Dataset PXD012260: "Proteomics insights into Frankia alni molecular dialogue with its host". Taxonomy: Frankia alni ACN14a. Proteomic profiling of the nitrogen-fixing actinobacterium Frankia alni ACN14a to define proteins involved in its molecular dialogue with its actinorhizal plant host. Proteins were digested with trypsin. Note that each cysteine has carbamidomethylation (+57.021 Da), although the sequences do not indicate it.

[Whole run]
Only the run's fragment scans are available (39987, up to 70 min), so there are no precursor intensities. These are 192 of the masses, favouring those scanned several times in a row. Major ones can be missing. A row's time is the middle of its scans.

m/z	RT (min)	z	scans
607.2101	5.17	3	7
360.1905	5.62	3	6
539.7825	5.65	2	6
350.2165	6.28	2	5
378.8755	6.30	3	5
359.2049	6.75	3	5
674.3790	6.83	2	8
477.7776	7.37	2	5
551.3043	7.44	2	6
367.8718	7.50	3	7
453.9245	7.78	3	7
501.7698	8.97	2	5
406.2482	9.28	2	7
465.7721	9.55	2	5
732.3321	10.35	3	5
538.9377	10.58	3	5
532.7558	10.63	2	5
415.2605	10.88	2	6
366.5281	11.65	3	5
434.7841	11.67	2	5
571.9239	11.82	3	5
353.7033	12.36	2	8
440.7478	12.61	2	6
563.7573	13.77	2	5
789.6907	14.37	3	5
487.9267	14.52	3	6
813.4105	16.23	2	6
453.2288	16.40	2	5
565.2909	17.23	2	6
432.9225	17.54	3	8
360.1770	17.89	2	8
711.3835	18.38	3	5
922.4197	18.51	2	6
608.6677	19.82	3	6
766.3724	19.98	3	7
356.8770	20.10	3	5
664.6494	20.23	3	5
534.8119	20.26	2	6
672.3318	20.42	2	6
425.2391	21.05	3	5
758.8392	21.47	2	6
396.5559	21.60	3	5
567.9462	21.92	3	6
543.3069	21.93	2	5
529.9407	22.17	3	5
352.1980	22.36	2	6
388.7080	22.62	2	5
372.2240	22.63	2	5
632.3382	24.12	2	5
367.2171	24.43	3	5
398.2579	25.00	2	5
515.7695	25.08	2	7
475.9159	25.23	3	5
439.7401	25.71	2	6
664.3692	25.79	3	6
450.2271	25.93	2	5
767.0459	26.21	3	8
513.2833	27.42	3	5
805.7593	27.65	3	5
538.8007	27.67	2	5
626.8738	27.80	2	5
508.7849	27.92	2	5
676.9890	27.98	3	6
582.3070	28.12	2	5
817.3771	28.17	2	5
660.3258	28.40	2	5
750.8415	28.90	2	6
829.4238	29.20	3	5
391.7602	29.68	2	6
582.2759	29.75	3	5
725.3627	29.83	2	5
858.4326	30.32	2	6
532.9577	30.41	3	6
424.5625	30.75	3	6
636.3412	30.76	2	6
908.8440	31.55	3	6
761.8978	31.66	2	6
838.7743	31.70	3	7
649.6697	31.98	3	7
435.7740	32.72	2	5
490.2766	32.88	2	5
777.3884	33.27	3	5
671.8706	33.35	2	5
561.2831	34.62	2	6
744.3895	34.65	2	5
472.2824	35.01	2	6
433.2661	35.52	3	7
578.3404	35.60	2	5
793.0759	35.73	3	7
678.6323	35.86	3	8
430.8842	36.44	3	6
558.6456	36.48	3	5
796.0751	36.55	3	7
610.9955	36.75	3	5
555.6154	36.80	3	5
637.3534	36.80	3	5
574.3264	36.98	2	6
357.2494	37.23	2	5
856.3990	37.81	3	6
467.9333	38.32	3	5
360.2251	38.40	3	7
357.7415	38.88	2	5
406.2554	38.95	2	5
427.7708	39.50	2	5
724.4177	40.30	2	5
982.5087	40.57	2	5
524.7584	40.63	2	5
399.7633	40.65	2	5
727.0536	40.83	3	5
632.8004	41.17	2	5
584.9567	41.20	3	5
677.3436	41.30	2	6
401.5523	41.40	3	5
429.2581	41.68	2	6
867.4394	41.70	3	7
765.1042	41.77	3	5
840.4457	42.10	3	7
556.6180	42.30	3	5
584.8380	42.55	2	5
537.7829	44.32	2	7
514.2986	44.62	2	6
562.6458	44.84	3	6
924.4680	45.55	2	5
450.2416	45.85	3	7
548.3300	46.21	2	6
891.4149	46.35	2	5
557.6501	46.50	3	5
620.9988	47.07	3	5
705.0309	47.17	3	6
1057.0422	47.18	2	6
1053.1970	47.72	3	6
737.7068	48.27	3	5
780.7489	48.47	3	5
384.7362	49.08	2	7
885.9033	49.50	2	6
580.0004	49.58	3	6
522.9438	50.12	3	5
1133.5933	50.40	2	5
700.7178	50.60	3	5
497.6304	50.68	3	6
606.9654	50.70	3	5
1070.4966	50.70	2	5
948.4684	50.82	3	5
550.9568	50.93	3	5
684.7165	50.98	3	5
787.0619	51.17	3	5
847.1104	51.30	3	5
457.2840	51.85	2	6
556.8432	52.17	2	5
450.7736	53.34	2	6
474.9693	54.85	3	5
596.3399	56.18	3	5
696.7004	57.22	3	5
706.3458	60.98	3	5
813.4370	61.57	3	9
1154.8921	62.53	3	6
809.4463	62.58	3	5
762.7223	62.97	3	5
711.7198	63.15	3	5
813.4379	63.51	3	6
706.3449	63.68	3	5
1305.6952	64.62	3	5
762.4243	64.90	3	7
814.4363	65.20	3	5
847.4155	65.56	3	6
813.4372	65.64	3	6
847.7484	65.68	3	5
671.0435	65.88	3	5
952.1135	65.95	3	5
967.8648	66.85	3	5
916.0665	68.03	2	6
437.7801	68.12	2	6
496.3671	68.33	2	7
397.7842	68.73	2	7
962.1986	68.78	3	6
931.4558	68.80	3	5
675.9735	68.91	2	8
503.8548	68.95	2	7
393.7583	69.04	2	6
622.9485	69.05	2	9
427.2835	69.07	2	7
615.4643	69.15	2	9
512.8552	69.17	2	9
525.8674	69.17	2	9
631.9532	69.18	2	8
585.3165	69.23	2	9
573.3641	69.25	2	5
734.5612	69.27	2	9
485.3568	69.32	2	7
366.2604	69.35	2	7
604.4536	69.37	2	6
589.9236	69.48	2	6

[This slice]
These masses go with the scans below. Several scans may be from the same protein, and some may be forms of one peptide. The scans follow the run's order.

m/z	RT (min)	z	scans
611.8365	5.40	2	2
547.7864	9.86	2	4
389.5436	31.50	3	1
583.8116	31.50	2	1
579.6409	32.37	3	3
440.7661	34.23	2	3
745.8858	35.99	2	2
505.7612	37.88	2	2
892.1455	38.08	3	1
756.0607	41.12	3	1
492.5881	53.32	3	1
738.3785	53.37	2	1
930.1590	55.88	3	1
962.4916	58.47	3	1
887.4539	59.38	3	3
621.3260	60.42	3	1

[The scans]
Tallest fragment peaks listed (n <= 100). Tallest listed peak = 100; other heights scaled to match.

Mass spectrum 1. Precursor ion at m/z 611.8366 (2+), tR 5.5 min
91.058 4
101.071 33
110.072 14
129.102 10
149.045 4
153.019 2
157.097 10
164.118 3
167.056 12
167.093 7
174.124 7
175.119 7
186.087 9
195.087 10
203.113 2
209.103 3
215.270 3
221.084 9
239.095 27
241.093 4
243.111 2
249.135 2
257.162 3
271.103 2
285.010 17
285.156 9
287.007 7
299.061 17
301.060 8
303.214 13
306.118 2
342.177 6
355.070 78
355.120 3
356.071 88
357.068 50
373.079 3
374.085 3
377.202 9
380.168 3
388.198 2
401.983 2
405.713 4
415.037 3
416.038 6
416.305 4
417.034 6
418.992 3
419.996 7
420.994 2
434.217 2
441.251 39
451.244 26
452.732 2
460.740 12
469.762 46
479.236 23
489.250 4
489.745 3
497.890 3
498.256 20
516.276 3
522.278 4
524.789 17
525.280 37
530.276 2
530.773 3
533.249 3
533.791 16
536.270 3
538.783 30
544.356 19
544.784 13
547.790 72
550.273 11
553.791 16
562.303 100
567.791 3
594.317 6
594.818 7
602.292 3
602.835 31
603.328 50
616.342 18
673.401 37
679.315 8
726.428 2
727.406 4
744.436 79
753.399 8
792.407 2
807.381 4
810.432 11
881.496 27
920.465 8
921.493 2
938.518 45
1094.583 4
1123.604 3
Assignments:
- 562.303: y10²⁺
- 744.436: y6
- 603.328: p-NH3²⁺
- 469.762: y8²⁺
- 938.518: y8
- 441.251: y7²⁺
- 525.280: y9-NH3²⁺
- 673.401: y5
- 101.071: Imm-Q
- 602.835: p-H2O²⁺
- 538.783: b10²⁺
- 881.496: y7
- 451.244: a5
- 479.236: b5
- 544.356: y4
- 524.789: y9-H2O²⁺
- 553.791: y10-NH3²⁺
- 533.791: y9²⁺
- 110.072: Imm-H
- 303.214: y2
- 550.273: b6
- 195.087: int GH
- 129.102: a2
- 157.097: b2
- 186.087: int GQ
- 285.156: b3
- 679.315: b7
- 920.465: b9
- 167.093: int GH-CO
- 342.177: b4
- 807.381: b8
- 522.278: a6
- 727.406: y6-NH3
- 380.168: int GQGH
- 257.162: a3
- 530.773: b10-NH3²⁺ M+1
- 533.249: b6-NH3
- 1123.604: y10
- 209.103: int HA
- 530.276: b10-NH3²⁺
- 921.493: y8-NH3
- 726.428: y6-H2O
- 243.111: int GQG
Best candidate: VGQGHAEQLRK
Confidence in the match: high
Next best: none in contention
From: Beta-phosphoglucomutase (pgcM, Q0RBC9)

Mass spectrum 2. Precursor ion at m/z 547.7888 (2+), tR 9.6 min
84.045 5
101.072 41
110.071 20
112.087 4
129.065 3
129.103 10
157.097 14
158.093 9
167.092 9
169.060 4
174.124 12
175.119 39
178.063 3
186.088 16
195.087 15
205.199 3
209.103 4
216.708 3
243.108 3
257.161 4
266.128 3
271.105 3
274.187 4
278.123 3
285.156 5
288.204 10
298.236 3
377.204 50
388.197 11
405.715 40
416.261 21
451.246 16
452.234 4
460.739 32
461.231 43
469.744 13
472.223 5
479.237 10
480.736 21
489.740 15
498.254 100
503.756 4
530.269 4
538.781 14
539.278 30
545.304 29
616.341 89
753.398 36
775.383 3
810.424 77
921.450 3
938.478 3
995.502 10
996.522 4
Against scan 1, this peptide measures about 128.10 Da lighter. The peaks in common include scan 1's b2, b3 and b5. Moved by the same mass: scan 1's y2 to 175.119 (y1 here), y4 to 416.261 (y3 here), y5 to 545.304 (y4 here), y6 to 616.341 (y5 here), y7 to 753.398 (y6 here).
Assignments:
- 498.254: y9²⁺
- 616.341: y5
- 810.424: y7
- 377.204: y6²⁺
- 101.072: Imm-Q
- 405.715: y7²⁺
- 175.119: y1
- 753.398: y6
- 539.278: p-NH3²⁺
- 545.304: y4
- 416.261: y3
- 110.071: Imm-H
- 186.088: int GQ
- 195.087: int GH
- 489.740: y9-NH3²⁺
- 538.781: p-H2O²⁺
- 157.097: b2
- 469.744: y8²⁺
- 288.204: y2
- 479.237: b5
- 995.502: y9
- 129.103: a2
- 167.092: int GH-CO
- 158.093: y1-NH3
- 285.156: b3
- 84.045: Imm-E-H2O
- 112.087: Imm-R-NH3
- 257.161: a3
- 209.103: int HA
- 921.450: y8-NH3
- 938.478: y8
- 243.108: int GQG
Best candidate: VGQGHAEQLR
Confidence in the match: high
Next best: none in contention
From: Beta-phosphoglucomutase (pgcM, Q0RBC9)

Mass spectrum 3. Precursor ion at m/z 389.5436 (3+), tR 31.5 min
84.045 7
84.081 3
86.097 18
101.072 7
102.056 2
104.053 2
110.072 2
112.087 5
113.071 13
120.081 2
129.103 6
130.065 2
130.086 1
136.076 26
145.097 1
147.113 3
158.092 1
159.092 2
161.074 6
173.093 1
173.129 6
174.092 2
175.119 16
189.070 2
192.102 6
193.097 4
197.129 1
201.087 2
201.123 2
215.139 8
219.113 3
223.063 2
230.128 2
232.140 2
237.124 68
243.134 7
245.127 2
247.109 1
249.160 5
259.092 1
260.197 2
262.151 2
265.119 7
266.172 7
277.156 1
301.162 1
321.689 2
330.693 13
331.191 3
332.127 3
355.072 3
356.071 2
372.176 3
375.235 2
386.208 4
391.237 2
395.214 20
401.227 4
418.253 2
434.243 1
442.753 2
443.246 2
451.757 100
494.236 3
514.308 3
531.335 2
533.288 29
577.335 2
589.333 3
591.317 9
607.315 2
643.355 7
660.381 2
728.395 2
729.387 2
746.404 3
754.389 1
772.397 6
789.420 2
Assignments:
- 451.757: y7²⁺
- 237.124: a2
- 533.288: y8²⁺
- 136.076: Imm-Y
- 395.214: y6²⁺
- 86.097: Imm-L/I
- 175.119: y1
- 330.693: y5²⁺
- 215.139: int LE-CO
- 266.172: y4²⁺
- 243.134: int LE
- 643.355: y5-NH3
- 265.119: b2
- 84.045: Imm-E-H2O
- 173.129: int LS-CO
- 772.397: y6-NH3
- 249.160: int YL-CO
- 112.087: Imm-R-NH3
- 386.208: y6-H2O²⁺
- 401.227: y3-NH3
- 514.308: y4-NH3
- 372.176: int LEE
- 443.246: y7-NH3²⁺
- 442.753: y7-H2O²⁺
- 660.381: y5
- 789.420: y6
- 321.689: y5-H2O²⁺
- 102.056: Imm-E
- 418.253: y3
- 201.123: int LS
- 531.335: y4
- 158.092: y1-NH3
- 259.092: int EE
- 247.109: b2-H2O
- 277.156: int YL
Best candidate: TYLEELSRR
Confidence in the match: high
Next best: none in contention
From: Beta-phosphoglucomutase (pgcM, Q0RBC9)

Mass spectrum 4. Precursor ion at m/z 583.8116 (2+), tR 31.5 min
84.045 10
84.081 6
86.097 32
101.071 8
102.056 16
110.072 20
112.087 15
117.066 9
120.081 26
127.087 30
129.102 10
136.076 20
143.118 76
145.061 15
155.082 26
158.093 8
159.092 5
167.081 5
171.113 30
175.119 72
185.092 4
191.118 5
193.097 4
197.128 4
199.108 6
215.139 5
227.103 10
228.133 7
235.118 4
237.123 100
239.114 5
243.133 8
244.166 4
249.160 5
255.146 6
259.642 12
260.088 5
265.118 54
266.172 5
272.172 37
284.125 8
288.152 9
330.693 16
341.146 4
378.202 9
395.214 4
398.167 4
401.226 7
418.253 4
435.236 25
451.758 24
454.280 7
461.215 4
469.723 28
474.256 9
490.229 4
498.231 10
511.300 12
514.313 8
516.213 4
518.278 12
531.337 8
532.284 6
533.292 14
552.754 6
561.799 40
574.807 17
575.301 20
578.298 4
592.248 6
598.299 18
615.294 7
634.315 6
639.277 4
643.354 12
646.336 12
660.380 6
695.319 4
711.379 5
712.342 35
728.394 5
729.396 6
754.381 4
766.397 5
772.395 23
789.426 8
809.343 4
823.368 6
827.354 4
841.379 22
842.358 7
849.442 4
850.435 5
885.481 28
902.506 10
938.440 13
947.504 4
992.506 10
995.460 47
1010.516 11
Same neutral mass as scan 3, at another charge and at about the same time. Shared peaks include that scan's y4, y4²⁺, y5, y5²⁺, y6, y6²⁺, y7²⁺ and y8²⁺.
Assignments:
- 237.123: a2
- 175.119: y1
- 265.118: b2
- 86.097: Imm-L/I
- 885.481: y7-NH3
- 451.758: y7²⁺
- 772.395: y6-NH3
- 575.301: p-NH3²⁺
- 136.076: Imm-Y
- 574.807: p-H2O²⁺
- 330.693: y5²⁺
- 102.056: Imm-E
- 112.087: Imm-R-NH3
- 533.292: y8²⁺
- 643.354: y5-NH3
- 902.506: y7
- 84.045: Imm-E-H2O
- 992.506: b8
- 378.202: b3
- 789.426: y6
- 158.093: y1-NH3
- 531.337: y4
- 514.313: y4-NH3
- 401.226: y3-NH3
- 660.380: y5
- 266.172: y4²⁺
- 395.214: y6²⁺
- 418.253: y3
Best candidate: TYLEELSRR
Confidence in the match: high
Next best: none in contention
From: Beta-phosphoglucomutase (pgcM, Q0RBC9)

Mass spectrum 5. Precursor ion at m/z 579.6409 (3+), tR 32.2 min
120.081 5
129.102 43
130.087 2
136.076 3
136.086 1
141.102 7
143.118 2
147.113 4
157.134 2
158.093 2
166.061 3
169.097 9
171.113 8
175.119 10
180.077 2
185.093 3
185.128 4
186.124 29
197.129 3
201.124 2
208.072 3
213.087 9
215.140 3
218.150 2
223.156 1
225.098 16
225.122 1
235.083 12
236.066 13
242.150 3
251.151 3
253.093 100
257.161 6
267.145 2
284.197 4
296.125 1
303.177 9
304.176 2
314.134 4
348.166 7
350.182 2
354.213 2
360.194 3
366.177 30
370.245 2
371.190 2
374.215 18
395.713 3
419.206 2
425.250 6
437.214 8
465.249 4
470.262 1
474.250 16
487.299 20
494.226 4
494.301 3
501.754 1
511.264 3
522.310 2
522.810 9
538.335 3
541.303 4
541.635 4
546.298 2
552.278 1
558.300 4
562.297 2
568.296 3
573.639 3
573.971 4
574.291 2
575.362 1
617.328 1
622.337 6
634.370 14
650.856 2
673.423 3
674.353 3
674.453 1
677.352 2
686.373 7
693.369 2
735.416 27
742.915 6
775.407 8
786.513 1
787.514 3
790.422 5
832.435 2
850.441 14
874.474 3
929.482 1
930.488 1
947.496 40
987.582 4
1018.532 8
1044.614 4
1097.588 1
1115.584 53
Assignments:
- 253.093: b2
- 1115.584: y11
- 947.496: y9
- 366.177: b3
- 186.124: int GK
- 735.416: y7
- 487.299: y5
- 374.215: y4
- 474.250: y9²⁺
- 225.098: a2
- 850.441: y8
- 634.370: y6
- 235.083: b2-H2O
- 175.119: y1
- 169.097: int PA
- 213.087: int PD
- 303.177: y3
- 1018.532: y10
- 437.214: b4
- 141.102: int PA-CO
- 348.166: b3-H2O
- 686.373: y14²⁺
- 622.337: b6
- 257.161: int AGK
- 742.915: y15²⁺
- 790.422: b8
- 120.081: Imm-F
- 465.249: y9-H2O²⁺
- 573.971: p-NH3³⁺
- 558.300: y11²⁺
- 185.128: int LA
- 314.134: int PDT
- 185.093: int PD-CO
- 251.151: int HL
- 573.639: p-H2O³⁺
- 395.713: b8²⁺
- 360.194: b7²⁺
- 354.213: int AGKP
- 650.856: y13²⁺
- 158.093: y1-NH3
- 574.291: int PDTFL
- 419.206: b4-H2O
- 157.134: int LA-CO
- 370.245: int LAGK
- 832.435: y8-H2O
- 296.125: int PDT-H2O
- 930.488: y9-H2O M+1
- 223.156: int HL-CO
- 929.482: y9-H2O
- 501.754: b10²⁺
- 552.278: b11²⁺
Best candidate: DHLAGKPAPDTFLAGAR
Confidence in the match: high
Next best: none in contention
From: Beta-phosphoglucomutase (pgcM, Q0RBC9)
Probably mixed in: IGAELVKEVAK (2+, m/z 578.85): y1 147.113, b2 171.113, y2 218.150, b3 242.150, b4 371.190, y6 673.423, y7 786.513

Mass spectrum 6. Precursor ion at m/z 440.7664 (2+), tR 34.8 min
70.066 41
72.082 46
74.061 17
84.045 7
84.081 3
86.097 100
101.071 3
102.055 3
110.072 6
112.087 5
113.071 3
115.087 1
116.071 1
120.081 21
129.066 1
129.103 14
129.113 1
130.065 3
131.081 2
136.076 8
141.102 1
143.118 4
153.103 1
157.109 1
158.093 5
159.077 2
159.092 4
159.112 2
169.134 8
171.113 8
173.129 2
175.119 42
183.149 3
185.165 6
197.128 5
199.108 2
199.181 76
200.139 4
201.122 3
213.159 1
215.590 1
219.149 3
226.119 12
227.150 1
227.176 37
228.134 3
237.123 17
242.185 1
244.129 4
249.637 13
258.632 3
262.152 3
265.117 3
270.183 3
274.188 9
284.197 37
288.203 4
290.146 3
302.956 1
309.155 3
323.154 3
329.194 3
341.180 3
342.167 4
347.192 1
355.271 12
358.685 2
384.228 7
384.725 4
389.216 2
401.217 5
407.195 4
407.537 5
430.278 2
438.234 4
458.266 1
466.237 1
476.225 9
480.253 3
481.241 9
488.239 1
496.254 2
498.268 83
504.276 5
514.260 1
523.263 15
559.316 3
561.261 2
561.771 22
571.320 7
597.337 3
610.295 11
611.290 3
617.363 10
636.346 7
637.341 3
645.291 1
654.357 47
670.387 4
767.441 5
Assignments:
- 86.097: Imm-L/I
- 498.268: y4
- 199.181: a2
- 654.357: y6
- 72.082: Imm-V
- 175.119: y1
- 70.066: Imm-P
- 284.197: b3
- 227.176: b2
- 249.637: y4²⁺
- 481.241: y4-NH3
- 169.134: int VP-CO
- 171.113: int LG
- 384.228: y7²⁺
- 84.045: Imm-E-H2O
- 636.346: y6-H2O
- 767.441: y7
- 112.087: Imm-R-NH3
- 197.128: int VP
- 401.217: y3
- 158.093: y1-NH3
- 143.118: int LG-CO
- 597.337: y5
- 270.183: int LGV
- 102.055: Imm-E
- 480.253: y4-H2O
- 129.113: Imm-R
- 157.109: y1-H2O
Best candidate: LLGVPPER
Confidence in the match: high
Next best: none in contention
From: Beta-phosphoglucomutase (pgcM, Q0RBC9)

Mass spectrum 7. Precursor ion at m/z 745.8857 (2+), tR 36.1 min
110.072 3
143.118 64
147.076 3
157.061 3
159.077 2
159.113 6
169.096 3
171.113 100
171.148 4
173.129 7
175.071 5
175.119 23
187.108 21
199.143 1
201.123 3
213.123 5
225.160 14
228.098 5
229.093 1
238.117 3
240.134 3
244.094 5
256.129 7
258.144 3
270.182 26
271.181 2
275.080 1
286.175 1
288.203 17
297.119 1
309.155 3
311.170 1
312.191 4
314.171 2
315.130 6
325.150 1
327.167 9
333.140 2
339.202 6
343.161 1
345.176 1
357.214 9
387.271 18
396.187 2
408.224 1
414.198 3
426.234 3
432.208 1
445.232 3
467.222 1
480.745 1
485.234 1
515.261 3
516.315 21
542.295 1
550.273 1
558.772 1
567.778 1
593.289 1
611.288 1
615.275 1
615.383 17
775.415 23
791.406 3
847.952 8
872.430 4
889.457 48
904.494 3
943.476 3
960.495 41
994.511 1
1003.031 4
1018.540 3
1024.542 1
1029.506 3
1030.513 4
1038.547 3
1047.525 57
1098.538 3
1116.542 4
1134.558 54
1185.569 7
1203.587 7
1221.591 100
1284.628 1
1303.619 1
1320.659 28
Assignments:
- 1221.591: y11
- 171.113: b2
- 143.118: a2
- 1047.525: y9
- 1134.558: y10
- 889.457: y7
- 960.495: y8
- 1320.659: y12
- 270.182: b3
- 175.119: y1
- 775.415: y6
- 516.315: y4
- 187.108: int VS
- 387.271: y3
- 615.383: y5
- 288.203: y2
- 357.214: b4
- 159.113: int VS-CO
- 339.202: b4-H2O
- 175.071: int SS
- 872.430: y7-NH3
- 1116.542: y10-H2O
- 171.148: int VV-CO
- 426.234: b5-H2O
- 157.061: int SS-H2O
- 147.076: int SS-CO
- 943.476: y8-NH3
- 445.232: y7²⁺
- 1029.506: y9-H2O
- 515.261: y9-H2O²⁺
- 169.096: int VS-H2O
- 333.140: int SSSA
- 159.077: int SA
- 558.772: y10-H2O²⁺
- 286.175: int VVS
- 275.080: int NC
- 199.143: int VV
- 480.745: y8²⁺
- 567.778: y10²⁺
Best candidate: AVVSSSANCVEVLR
Confidence in the match: high
Next best: none in contention
From: Beta-phosphoglucomutase (pgcM, Q0RBC9)

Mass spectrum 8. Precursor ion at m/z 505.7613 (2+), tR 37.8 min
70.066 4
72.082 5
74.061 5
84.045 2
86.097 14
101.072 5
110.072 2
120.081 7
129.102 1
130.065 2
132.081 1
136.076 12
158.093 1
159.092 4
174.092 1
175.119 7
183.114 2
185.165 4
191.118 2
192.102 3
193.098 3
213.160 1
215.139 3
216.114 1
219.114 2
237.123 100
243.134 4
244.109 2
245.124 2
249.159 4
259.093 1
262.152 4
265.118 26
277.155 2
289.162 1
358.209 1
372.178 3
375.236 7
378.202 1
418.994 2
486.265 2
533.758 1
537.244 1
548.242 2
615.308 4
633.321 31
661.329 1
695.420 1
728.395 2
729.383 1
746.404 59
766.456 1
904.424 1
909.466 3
Relative to scan 4, the neutral mass is about 156.10 Da lighter. Recurring here: that scan's b2, b3 and y1. Moved by the same mass: that scan's y3 to 262.152 (y2 here), y4 to 375.236 (y3 here), y6 to 633.321 (y5 here), y7 to 746.404 (y6 here).
Assignments:
- 237.123: a2
- 746.404: y6
- 633.321: y5
- 265.118: b2
- 86.097: Imm-L/I
- 136.076: Imm-Y
- 175.119: y1
- 375.236: y3
- 74.061: a1
- 243.134: int LE
- 249.159: int YL-CO
- 615.308: y5-H2O
- 262.152: y2
- 215.139: int LE-CO
- 372.178: int LEE
- 909.466: y7
- 84.045: Imm-E-H2O
- 245.124: y2-NH3
- 728.395: y6-H2O
- 277.155: int YL
- 486.265: y4-H2O
- 158.093: y1-NH3
- 358.209: y3-NH3
- 729.383: y6-NH3
- 378.202: b3
- 259.093: int EE
Best candidate: TYLEELSR
Confidence in the match: high
Next best: none in contention
From: Beta-phosphoglucomutase (pgcM, Q0RBC9)

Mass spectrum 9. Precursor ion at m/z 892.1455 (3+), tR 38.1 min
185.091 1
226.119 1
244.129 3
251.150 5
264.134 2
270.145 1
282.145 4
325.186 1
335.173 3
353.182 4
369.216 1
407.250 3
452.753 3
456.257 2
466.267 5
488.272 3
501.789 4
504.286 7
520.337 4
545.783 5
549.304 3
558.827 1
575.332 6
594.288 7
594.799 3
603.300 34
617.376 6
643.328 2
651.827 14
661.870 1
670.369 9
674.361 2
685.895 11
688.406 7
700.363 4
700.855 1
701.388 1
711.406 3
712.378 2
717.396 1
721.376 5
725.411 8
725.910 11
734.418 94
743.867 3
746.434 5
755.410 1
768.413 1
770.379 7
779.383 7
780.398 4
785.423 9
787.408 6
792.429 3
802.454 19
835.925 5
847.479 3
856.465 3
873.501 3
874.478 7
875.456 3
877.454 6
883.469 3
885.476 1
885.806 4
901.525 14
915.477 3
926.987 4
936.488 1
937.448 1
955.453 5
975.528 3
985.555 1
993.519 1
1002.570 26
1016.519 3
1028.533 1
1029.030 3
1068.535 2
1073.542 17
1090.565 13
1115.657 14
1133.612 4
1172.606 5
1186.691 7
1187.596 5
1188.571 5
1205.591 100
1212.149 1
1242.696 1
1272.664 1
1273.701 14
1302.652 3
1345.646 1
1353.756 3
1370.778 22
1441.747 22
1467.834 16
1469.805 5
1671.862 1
Assignments:
- 1205.591: b11
- 734.418: y14²⁺
- 603.300: b11²⁺
- 1002.570: y9
- 1370.778: y13
- 802.454: y7
- 1073.542: b10-NH3
- 1467.834: y14
- 1115.657: y10
- 651.827: b12²⁺
- 901.525: y8
- 1090.565: b10
- 685.895: y13²⁺
- 725.910: y14-NH3²⁺
- 785.423: y7-NH3
- 725.411: y14-H2O²⁺
- 504.286: y4
- 594.288: b11-H2O²⁺
- 779.383: b15²⁺
- 770.379: b15-H2O²⁺
- 688.406: y6
- 1186.691: y11
- 617.376: y5
- 877.454: b17-H2O²⁺
- 1187.596: b11-H2O
- 1188.571: b11-NH3
- 835.925: b16²⁺
- 545.783: b10²⁺
- 746.434: b6
- 251.150: b2
- 466.267: int PPSAL
- 353.182: int PPSA
- 501.789: y9²⁺
- 282.145: int PPS
- 926.987: b18-H2O²⁺
- 885.806: p-NH3³⁺
- 700.363: b13²⁺
- 520.337: b4
- 407.250: b3
- 743.867: b14²⁺
- 452.753: b8²⁺
- 975.528: b9
- 1353.756: y13-NH3
- 488.272: b9²⁺
- 1029.030: b20²⁺ M+1
- 1302.652: b12
- 1068.535: y21-NH3²⁺
- 264.134: int PPS-H2O
- 885.476: p-H2O³⁺
- 185.091: int PS
- 1028.533: b20²⁺
- 985.555: y9-NH3
- 369.216: int PSAL
Best candidate: HIRLPEGTADDPPSALTVNALSNRK with an M+2 precursor
Confidence in the match: high
Next best: none in contention
From: Beta-phosphoglucomutase (pgcM, Q0RBC9)

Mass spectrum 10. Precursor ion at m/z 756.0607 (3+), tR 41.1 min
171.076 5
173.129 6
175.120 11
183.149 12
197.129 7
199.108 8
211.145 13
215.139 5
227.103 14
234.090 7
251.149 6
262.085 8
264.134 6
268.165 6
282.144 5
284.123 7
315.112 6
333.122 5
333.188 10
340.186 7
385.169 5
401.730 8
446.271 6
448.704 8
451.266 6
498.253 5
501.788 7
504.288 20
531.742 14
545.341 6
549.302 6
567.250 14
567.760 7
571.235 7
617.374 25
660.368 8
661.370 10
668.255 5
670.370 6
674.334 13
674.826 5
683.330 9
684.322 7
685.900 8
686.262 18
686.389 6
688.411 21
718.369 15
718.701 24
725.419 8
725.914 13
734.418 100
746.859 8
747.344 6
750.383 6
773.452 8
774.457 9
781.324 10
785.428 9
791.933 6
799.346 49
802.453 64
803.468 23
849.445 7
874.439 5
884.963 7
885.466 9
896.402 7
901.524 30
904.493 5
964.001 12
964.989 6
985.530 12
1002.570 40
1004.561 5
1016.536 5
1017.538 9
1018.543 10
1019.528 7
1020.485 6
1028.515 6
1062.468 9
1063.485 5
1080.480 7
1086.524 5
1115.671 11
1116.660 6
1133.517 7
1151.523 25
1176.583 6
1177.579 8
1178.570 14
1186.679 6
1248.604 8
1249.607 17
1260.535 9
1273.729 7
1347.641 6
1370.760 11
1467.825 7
Assignments:
- 734.418: y14²⁺
- 802.453: y7
- 799.346: b8
- 1002.570: y9
- 901.524: y8
- 1151.523: b12
- 617.374: y5
- 718.701: y21³⁺ M+1
- 688.411: y6
- 504.288: y4
- 718.369: y21³⁺
- 227.103: int PE
- 211.145: b2
- 725.914: y14-NH3²⁺
- 183.149: a2
- 985.530: y9-NH3
- 964.001: y19²⁺
- 1370.760: y13
- 1062.468: b11-H2O
- 785.428: y7-NH3
- 885.466: y17²⁺ M+1
- 199.108: int PE-CO
- 401.730: y7²⁺
- 685.900: y13²⁺
- 725.419: y14-H2O²⁺
- 284.123: int PEG
- 1273.729: y12
- 896.402: b9
- 197.129: int LT-H2O
- 1080.480: b11
- 684.322: b7
- 340.186: b3
- 571.235: int PEGTAD
- 1019.528: y20-H2O²⁺
- 1133.517: b12-H2O
- 1467.825: y14
- 501.788: y9²⁺
- 884.963: y17²⁺
- 849.445: y16²⁺
- 750.383: p-NH3³⁺
- 1347.641: b14-H2O
- 1186.679: y11
- 264.134: int PPS-H2O
- 791.933: y15²⁺
- 1028.515: y20²⁺
- 451.266: y8²⁺
- 385.169: int PEGT
- 215.139: int LT
- 282.144: int PPS
- 498.253: b5
Best candidate: LPEGTADDPPSALTVNALSNRK
Confidence in the match: high
Next best: none in contention
From: Beta-phosphoglucomutase (pgcM, Q0RBC9)

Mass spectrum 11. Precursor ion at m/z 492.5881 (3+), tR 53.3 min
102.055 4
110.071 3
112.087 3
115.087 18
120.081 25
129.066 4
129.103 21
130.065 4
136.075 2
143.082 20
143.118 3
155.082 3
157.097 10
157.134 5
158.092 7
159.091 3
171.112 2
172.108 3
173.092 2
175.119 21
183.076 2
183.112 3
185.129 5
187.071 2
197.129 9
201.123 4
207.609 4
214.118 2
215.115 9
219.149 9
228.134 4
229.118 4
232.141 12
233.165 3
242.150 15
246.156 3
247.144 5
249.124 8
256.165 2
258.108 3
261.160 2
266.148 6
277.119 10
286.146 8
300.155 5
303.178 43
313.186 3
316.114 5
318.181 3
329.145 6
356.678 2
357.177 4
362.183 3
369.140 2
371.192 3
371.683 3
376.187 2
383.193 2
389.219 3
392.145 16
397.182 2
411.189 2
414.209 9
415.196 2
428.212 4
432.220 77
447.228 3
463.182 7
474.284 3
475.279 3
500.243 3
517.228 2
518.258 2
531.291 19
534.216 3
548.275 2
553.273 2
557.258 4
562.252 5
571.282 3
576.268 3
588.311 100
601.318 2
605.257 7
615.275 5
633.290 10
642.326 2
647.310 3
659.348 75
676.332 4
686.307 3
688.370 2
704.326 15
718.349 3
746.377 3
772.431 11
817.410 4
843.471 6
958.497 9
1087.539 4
Assignments:
- 588.311: y6
- 432.220: y4
- 659.348: y7
- 303.178: y3
- 120.081: Imm-F
- 129.103: int GV-CO
- 175.119: y1
- 143.082: b2
- 531.291: y5
- 115.087: a2
- 392.145: int FED
- 704.326: b7
- 242.150: b3
- 232.141: y2
- 772.431: y8
- 157.097: int GV
- 633.290: b6
- 277.119: int FE
- 219.149: int VF-CO
- 215.115: y2-NH3
- 958.497: y10
- 414.209: y4-H2O
- 249.124: int FE-CO
- 158.092: y1-NH3
- 463.182: int FEDA
- 266.148: y5²⁺
- 843.471: y9
- 247.144: int VF
- 185.129: int AL
- 300.155: int DAL
- 157.134: int AL-CO
- 615.275: b6-H2O
- 316.114: int EDA
- 676.332: a7
- 817.410: b8
- 1087.539: y11
- 228.134: int AGV
- 207.609: y4-H2O²⁺
- 229.118: int VE
- 102.055: Imm-E
- 129.066: int AG
- 201.123: int VE-CO
- 357.177: int AGVE
- 389.219: b4
- 371.192: int DALA
- 112.087: Imm-R-NH3
- 258.108: int EAG
- 143.118: int AV-CO
- 571.282: y6-NH3
- 318.181: int AVF
- 447.228: int AVFE
- 313.186: int ALAG
- 187.071: int DA
- 415.196: y4-NH3
- 171.112: int AV
- 518.258: b5
- 256.165: int ALA
- 642.326: y7-NH3
- 376.187: int VFE
Best candidate: AAVFEDALAGVEAGR
Confidence in the match: high
Next best: none in contention
From: Beta-phosphoglucomutase (pgcM, Q0RBC9)

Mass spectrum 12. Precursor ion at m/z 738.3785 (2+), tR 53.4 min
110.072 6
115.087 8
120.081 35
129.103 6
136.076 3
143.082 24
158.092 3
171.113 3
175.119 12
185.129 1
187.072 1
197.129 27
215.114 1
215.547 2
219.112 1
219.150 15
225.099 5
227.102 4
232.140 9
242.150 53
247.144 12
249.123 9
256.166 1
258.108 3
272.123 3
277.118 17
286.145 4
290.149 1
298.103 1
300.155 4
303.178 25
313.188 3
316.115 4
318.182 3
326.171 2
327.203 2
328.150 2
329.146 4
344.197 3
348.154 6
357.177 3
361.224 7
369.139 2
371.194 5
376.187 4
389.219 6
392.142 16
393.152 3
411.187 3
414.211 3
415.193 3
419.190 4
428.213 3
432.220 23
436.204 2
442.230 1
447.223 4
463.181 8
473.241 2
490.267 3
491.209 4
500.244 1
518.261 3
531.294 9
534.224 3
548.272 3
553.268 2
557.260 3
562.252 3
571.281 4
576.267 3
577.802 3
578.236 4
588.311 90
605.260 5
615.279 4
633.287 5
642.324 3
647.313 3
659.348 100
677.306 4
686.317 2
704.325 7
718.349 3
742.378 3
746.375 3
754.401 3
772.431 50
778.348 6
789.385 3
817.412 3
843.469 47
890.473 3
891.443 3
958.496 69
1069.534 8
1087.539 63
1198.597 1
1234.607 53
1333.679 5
Same neutral mass as scan 11, at another charge and at about the same time. Recurring here: scan 11's y4, y5, y6, y7, y8, y9, y10 and y11.
Assignments:
- 659.348: y7
- 588.311: y6
- 958.496: y10
- 1087.539: y11
- 242.150: b3
- 1234.607: y12
- 772.431: y8
- 843.469: y9
- 120.081: Imm-F
- 303.178: y3
- 143.082: b2
- 432.220: y4
- 277.118: int FE
- 392.142: int FED
- 219.150: int VF-CO
- 175.119: y1
- 247.144: int VF
- 249.123: int FE-CO
- 531.294: y5
- 232.140: y2
- 463.181: int FEDA
- 115.087: a2
- 1069.534: y11-H2O
- 704.325: b7
- 361.224: a4
- 389.219: b4
- 633.287: b6
- 371.194: int DALA
- 1333.679: y13
- 300.155: int DAL
- 376.187: int VFE
- 615.279: b6-H2O
- 571.281: y6-NH3
- 316.115: int EDA
- 447.223: int AVFE
- 158.092: y1-NH3
- 357.177: int AGVE
- 171.113: int AV
- 415.193: y4-NH3
- 490.267: a5
- 318.182: int AVF
- 817.412: b8
- 518.261: b5
- 642.324: y7-NH3
- 313.188: int ALAG
- 414.211: y4-H2O
- 258.108: int EAG
- 686.317: b7-H2O
- 187.072: int DA
- 298.103: int EDA-H2O
- 185.129: int AL
- 215.114: y2-NH3
- 256.166: int ALA
Best candidate: AAVFEDALAGVEAGR
Confidence in the match: high
Next best: none in contention
From: Beta-phosphoglucomutase (pgcM, Q0RBC9)

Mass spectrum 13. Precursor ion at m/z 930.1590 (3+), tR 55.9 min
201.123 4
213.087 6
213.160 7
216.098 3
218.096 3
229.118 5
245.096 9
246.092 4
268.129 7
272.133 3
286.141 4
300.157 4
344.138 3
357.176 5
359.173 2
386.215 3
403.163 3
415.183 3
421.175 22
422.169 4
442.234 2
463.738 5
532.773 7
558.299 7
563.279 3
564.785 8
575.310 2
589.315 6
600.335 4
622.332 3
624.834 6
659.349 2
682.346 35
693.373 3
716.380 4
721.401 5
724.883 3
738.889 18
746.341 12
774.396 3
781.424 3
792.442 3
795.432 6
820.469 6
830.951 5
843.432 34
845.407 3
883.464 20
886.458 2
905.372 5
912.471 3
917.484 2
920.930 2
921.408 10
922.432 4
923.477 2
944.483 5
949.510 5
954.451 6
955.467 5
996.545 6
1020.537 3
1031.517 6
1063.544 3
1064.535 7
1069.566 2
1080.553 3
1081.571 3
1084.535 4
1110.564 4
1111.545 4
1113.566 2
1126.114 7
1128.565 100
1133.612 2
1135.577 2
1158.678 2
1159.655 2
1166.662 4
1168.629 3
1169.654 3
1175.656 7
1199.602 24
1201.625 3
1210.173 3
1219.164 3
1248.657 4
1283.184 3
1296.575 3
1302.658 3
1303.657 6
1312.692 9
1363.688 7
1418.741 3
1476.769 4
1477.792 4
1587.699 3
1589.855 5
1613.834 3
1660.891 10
Assignments:
- 1128.565: y12
- 682.346: b13²⁺
- 843.432: y9
- 1199.602: y13
- 738.889: b14²⁺
- 1660.891: b16
- 1312.692: y14
- 564.785: y12²⁺
- 1363.688: b13
- 558.299: y6
- 532.773: b10²⁺
- 1064.535: b10
- 268.129: int PST-H2O
- 213.160: int IV
- 795.432: b15²⁺
- 589.315: b11²⁺
- 1031.517: y11
- 624.834: b12²⁺
- 820.469: b8
- 721.401: b7
- 463.738: y10-H2O²⁺
- 357.176: int GADI
- 944.483: y10
- 1589.855: b15
- 949.510: b9
- 229.118: int DI
- 830.951: b16²⁺
- 1476.769: b14
- 1248.657: b12
- 300.157: int ADI
- 286.141: int PST
- 1111.545: y12-NH3
- 201.123: int DI-CO
- 1110.564: y12-H2O
- 622.332: b6
- 415.183: int DLAD
- 659.349: y7
Best candidate: KHGADIVVEDLADLLAPSTPSTPSAAGR
Confidence in the match: fairly high
Next best: none in contention
From: Beta-phosphoglucomutase (pgcM, Q0RBC9)

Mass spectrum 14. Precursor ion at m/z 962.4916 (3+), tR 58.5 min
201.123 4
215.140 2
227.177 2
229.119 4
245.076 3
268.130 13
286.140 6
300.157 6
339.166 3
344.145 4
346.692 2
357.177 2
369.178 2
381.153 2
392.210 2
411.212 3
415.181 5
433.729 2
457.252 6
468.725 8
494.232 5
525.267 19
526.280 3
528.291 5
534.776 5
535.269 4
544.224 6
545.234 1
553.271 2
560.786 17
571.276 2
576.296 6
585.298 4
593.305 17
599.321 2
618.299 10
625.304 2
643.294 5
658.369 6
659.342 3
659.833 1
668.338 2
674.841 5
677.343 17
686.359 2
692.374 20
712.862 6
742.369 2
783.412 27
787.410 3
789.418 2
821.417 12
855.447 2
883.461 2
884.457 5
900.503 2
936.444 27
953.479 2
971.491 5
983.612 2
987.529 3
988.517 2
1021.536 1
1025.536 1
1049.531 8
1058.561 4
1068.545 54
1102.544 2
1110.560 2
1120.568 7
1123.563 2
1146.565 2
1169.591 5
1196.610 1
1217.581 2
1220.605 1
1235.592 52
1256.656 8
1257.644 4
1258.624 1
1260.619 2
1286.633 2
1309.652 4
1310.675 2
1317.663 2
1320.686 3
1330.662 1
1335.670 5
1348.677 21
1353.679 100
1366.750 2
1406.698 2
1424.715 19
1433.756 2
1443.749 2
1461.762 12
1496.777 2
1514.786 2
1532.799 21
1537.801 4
Assignments:
- 1353.679: y15
- 1068.545: y12
- 1235.592: b12
- 783.412: y9
- 936.444: b9
- 1532.799: b15
- 1348.677: b13
- 692.374: b7
- 525.267: b10²⁺
- 1424.715: y16
- 593.305: b6
- 677.343: y15²⁺
- 560.786: b11²⁺
- 268.130: int PST-H2O
- 1461.762: b14
- 821.417: b8
- 618.299: b12²⁺
- 468.725: b9²⁺
- 1049.531: b10
- 1120.568: b11
- 712.862: y16²⁺
- 457.252: y5
- 576.296: y13-H2O²⁺
- 300.157: int ADI
- 286.140: int PST
- 1169.591: y13
- 415.181: int DLAD
- 884.457: y10
- 674.841: b13²⁺
- 534.776: y12²⁺
- 494.232: b5
- 1335.670: y15-H2O
- 528.291: y6
- 971.491: y11
- 1537.801: y17
- 229.119: int DI
- 585.298: y13²⁺
- 201.123: int DI-CO
- 344.145: int VED
- 411.212: b8²⁺
- 1320.686: a13
- 245.076: int ED
- 686.359: y8
- 1217.581: b12-H2O
- 1310.675: y27²⁺
- 346.692: b7²⁺
- 392.210: y9²⁺
- 227.177: int LL
- 953.479: y11-H2O
- 433.729: y10-H2O²⁺
- 381.153: b4
- 599.321: y7
- 883.461: y19²⁺
- 571.276: int PSTPST
- 1406.698: y16-H2O
- 357.177: int GADI
- 1514.786: b15-H2O
- 1443.749: b14-H2O
- 1330.662: b13-H2O
- 1021.536: a10
Best candidate: HGADIVVEDLADLLAPSTPSTPSAAGRGPA
Confidence in the match: high
Next best: none in contention
From: Beta-phosphoglucomutase (pgcM, Q0RBC9)

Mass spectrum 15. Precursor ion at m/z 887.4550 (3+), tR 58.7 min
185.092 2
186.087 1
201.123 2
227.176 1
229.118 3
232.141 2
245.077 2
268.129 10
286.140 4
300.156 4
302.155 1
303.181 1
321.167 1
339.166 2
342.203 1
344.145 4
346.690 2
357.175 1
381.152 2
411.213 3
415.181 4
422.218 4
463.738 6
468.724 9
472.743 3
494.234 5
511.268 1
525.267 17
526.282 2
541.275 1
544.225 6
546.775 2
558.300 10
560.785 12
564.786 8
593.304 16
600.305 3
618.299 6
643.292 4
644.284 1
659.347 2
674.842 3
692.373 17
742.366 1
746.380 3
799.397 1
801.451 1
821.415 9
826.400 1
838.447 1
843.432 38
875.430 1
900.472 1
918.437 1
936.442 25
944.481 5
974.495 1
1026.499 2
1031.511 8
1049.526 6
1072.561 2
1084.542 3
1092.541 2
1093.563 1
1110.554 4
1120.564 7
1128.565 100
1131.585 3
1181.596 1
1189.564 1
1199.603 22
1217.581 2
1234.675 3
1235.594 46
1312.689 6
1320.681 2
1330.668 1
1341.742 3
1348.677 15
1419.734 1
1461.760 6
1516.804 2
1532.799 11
Compared with scan 13, this peptide measures about 128.11 Da lighter. Shared peaks include that scan's y7, y9, y10, y11, y12, y12²⁺, y13 and y14. Shifted by that mass, divided by the ion's charge: scan 13's b8 to 692.373 (b7 here), b9 to 821.415 (b8 here), b10 to 936.442 (b9 here), b10²⁺ to 468.724 (b9²⁺ here), b11²⁺ to 525.267 (b10²⁺ here).
Assignments:
- 1128.565: y12
- 1235.594: b12
- 843.432: y9
- 936.442: b9
- 1199.603: y13
- 692.373: b7
- 525.267: b10²⁺
- 593.304: b6
- 1348.677: b13
- 560.785: b11²⁺
- 1532.799: b15
- 558.300: y6
- 268.129: int PST-H2O
- 468.724: b9²⁺
- 821.415: b8
- 564.786: y12²⁺
- 1031.511: y11
- 1120.564: b11
- 463.738: y10-H2O²⁺
- 1461.760: b14
- 1312.689: y14
- 1049.526: b10
- 618.299: b12²⁺
- 944.481: y10
- 494.234: b5
- 300.156: int ADI
- 415.181: int DLAD
- 286.140: int PST
- 1110.554: y12-H2O
- 422.218: y9²⁺
- 344.145: int VED
- 746.380: y8
- 600.305: y13²⁺
- 229.118: int DI
- 674.842: b13²⁺
- 411.213: b8²⁺
- 472.743: y10²⁺
- 245.077: int ED
- 201.123: int DI-CO
- 185.092: int PS
- 659.347: y7
- 232.141: y2
- 346.690: b7²⁺
- 1217.581: b12-H2O
- 1320.681: a13
- 381.152: b4
- 1181.596: y13-H2O
- 357.175: int GADI
- 1330.668: b13-H2O
- 227.176: int LL
- 918.437: b9-H2O
- 826.400: y9-NH3
- 541.275: y6-NH3
- 342.203: int DLL
- 303.181: y3
Best candidate: HGADIVVEDLADLLAPSTPSTPSAAGR
Confidence in the match: high
Next best: none in contention
From: Beta-phosphoglucomutase (pgcM, Q0RBC9)
Probably mixed in: AAAAVHDYVGAYVADLGDVVDLDAIR (3+, m/z 887.12): y7 801.451, b11 1026.499, y10 1072.561, b12 1189.564

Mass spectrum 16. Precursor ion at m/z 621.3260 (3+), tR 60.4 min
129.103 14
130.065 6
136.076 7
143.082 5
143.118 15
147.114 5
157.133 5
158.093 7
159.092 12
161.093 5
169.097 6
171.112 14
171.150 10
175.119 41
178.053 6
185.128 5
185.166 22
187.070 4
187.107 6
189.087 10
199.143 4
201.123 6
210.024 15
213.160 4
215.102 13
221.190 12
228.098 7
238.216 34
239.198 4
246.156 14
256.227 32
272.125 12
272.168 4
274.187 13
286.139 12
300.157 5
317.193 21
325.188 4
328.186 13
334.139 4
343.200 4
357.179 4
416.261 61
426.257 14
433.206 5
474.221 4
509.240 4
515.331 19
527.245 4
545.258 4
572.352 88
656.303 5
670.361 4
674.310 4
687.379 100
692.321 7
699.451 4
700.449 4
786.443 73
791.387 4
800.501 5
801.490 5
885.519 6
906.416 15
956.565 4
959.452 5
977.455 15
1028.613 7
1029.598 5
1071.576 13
Assignments:
- 687.379: y7
- 572.352: y6
- 786.443: y8
- 416.261: y4
- 175.119: y1
- 317.193: y3
- 515.331: y5
- 906.416: b9
- 977.455: b10
- 143.118: int GL-CO
- 246.156: y2
- 171.112: int GL
- 215.102: int VD
- 1071.576: y11
- 286.139: int GLD
- 272.125: int VDG
- 189.087: b2
- 171.150: int VV-CO
- 228.098: b3-H2O
- 692.321: b7
- 158.093: y1-NH3
- 187.107: int VD-CO
- 885.519: y9
- 143.082: int AA
- 433.206: int DAFV
- 161.093: a2
- 959.452: b10-H2O
- 300.157: int LDA
- 674.310: b7-H2O
- 670.361: y7-NH3
- 545.258: b6
- 334.139: int DAF
- 791.387: b8
- 199.143: int VV
- 956.565: y10
- 527.245: b6-H2O
- 357.179: int GLDA
- 187.070: int DA
- 474.221: b5
Best candidate: STGLDAFVDAVVDGVVAAR
Confidence in the match: high
Next best: none in contention
From: Beta-phosphoglucomutase (pgcM, Q0RBC9)

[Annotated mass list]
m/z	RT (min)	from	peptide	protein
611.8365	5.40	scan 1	VGQGHAEQLRK	pgcM
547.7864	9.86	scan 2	VGQGHAEQLR	pgcM
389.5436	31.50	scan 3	TYLEELSRR	pgcM
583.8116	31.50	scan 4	TYLEELSRR	pgcM
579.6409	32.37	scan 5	DHLAGKPAPDTFLAGAR	pgcM
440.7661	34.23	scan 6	LLGVPPER	pgcM
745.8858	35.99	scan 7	AVVSSSANCVEVLR	pgcM
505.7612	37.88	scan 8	TYLEELSR	pgcM
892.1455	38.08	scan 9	HIRLPEGTADDPPSALTVNALSNRK with an M+2 precursor	pgcM
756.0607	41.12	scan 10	LPEGTADDPPSALTVNALSNRK	pgcM
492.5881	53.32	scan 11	AAVFEDALAGVEAGR	pgcM
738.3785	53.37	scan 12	AAVFEDALAGVEAGR	pgcM
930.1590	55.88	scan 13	KHGADIVVEDLADLLAPSTPSTPSAAGR	pgcM
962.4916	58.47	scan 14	HGADIVVEDLADLLAPSTPSTPSAAGRGPA	pgcM
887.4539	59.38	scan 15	HGADIVVEDLADLLAPSTPSTPSAAGR	pgcM
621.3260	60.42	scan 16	STGLDAFVDAVVDGVVAAR	pgcM

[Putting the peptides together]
- Scans 1, 2, 3, 4, 5, 6, 7, 8, 9, 10, 11, 12, 13, 14, 15 and 16: 14 peptides of Beta-phosphoglucomutase (pgcM, Q0RBC9). These scans cover residues 79-103, 124-132, 137-209 and 222-262 of its 262 residues.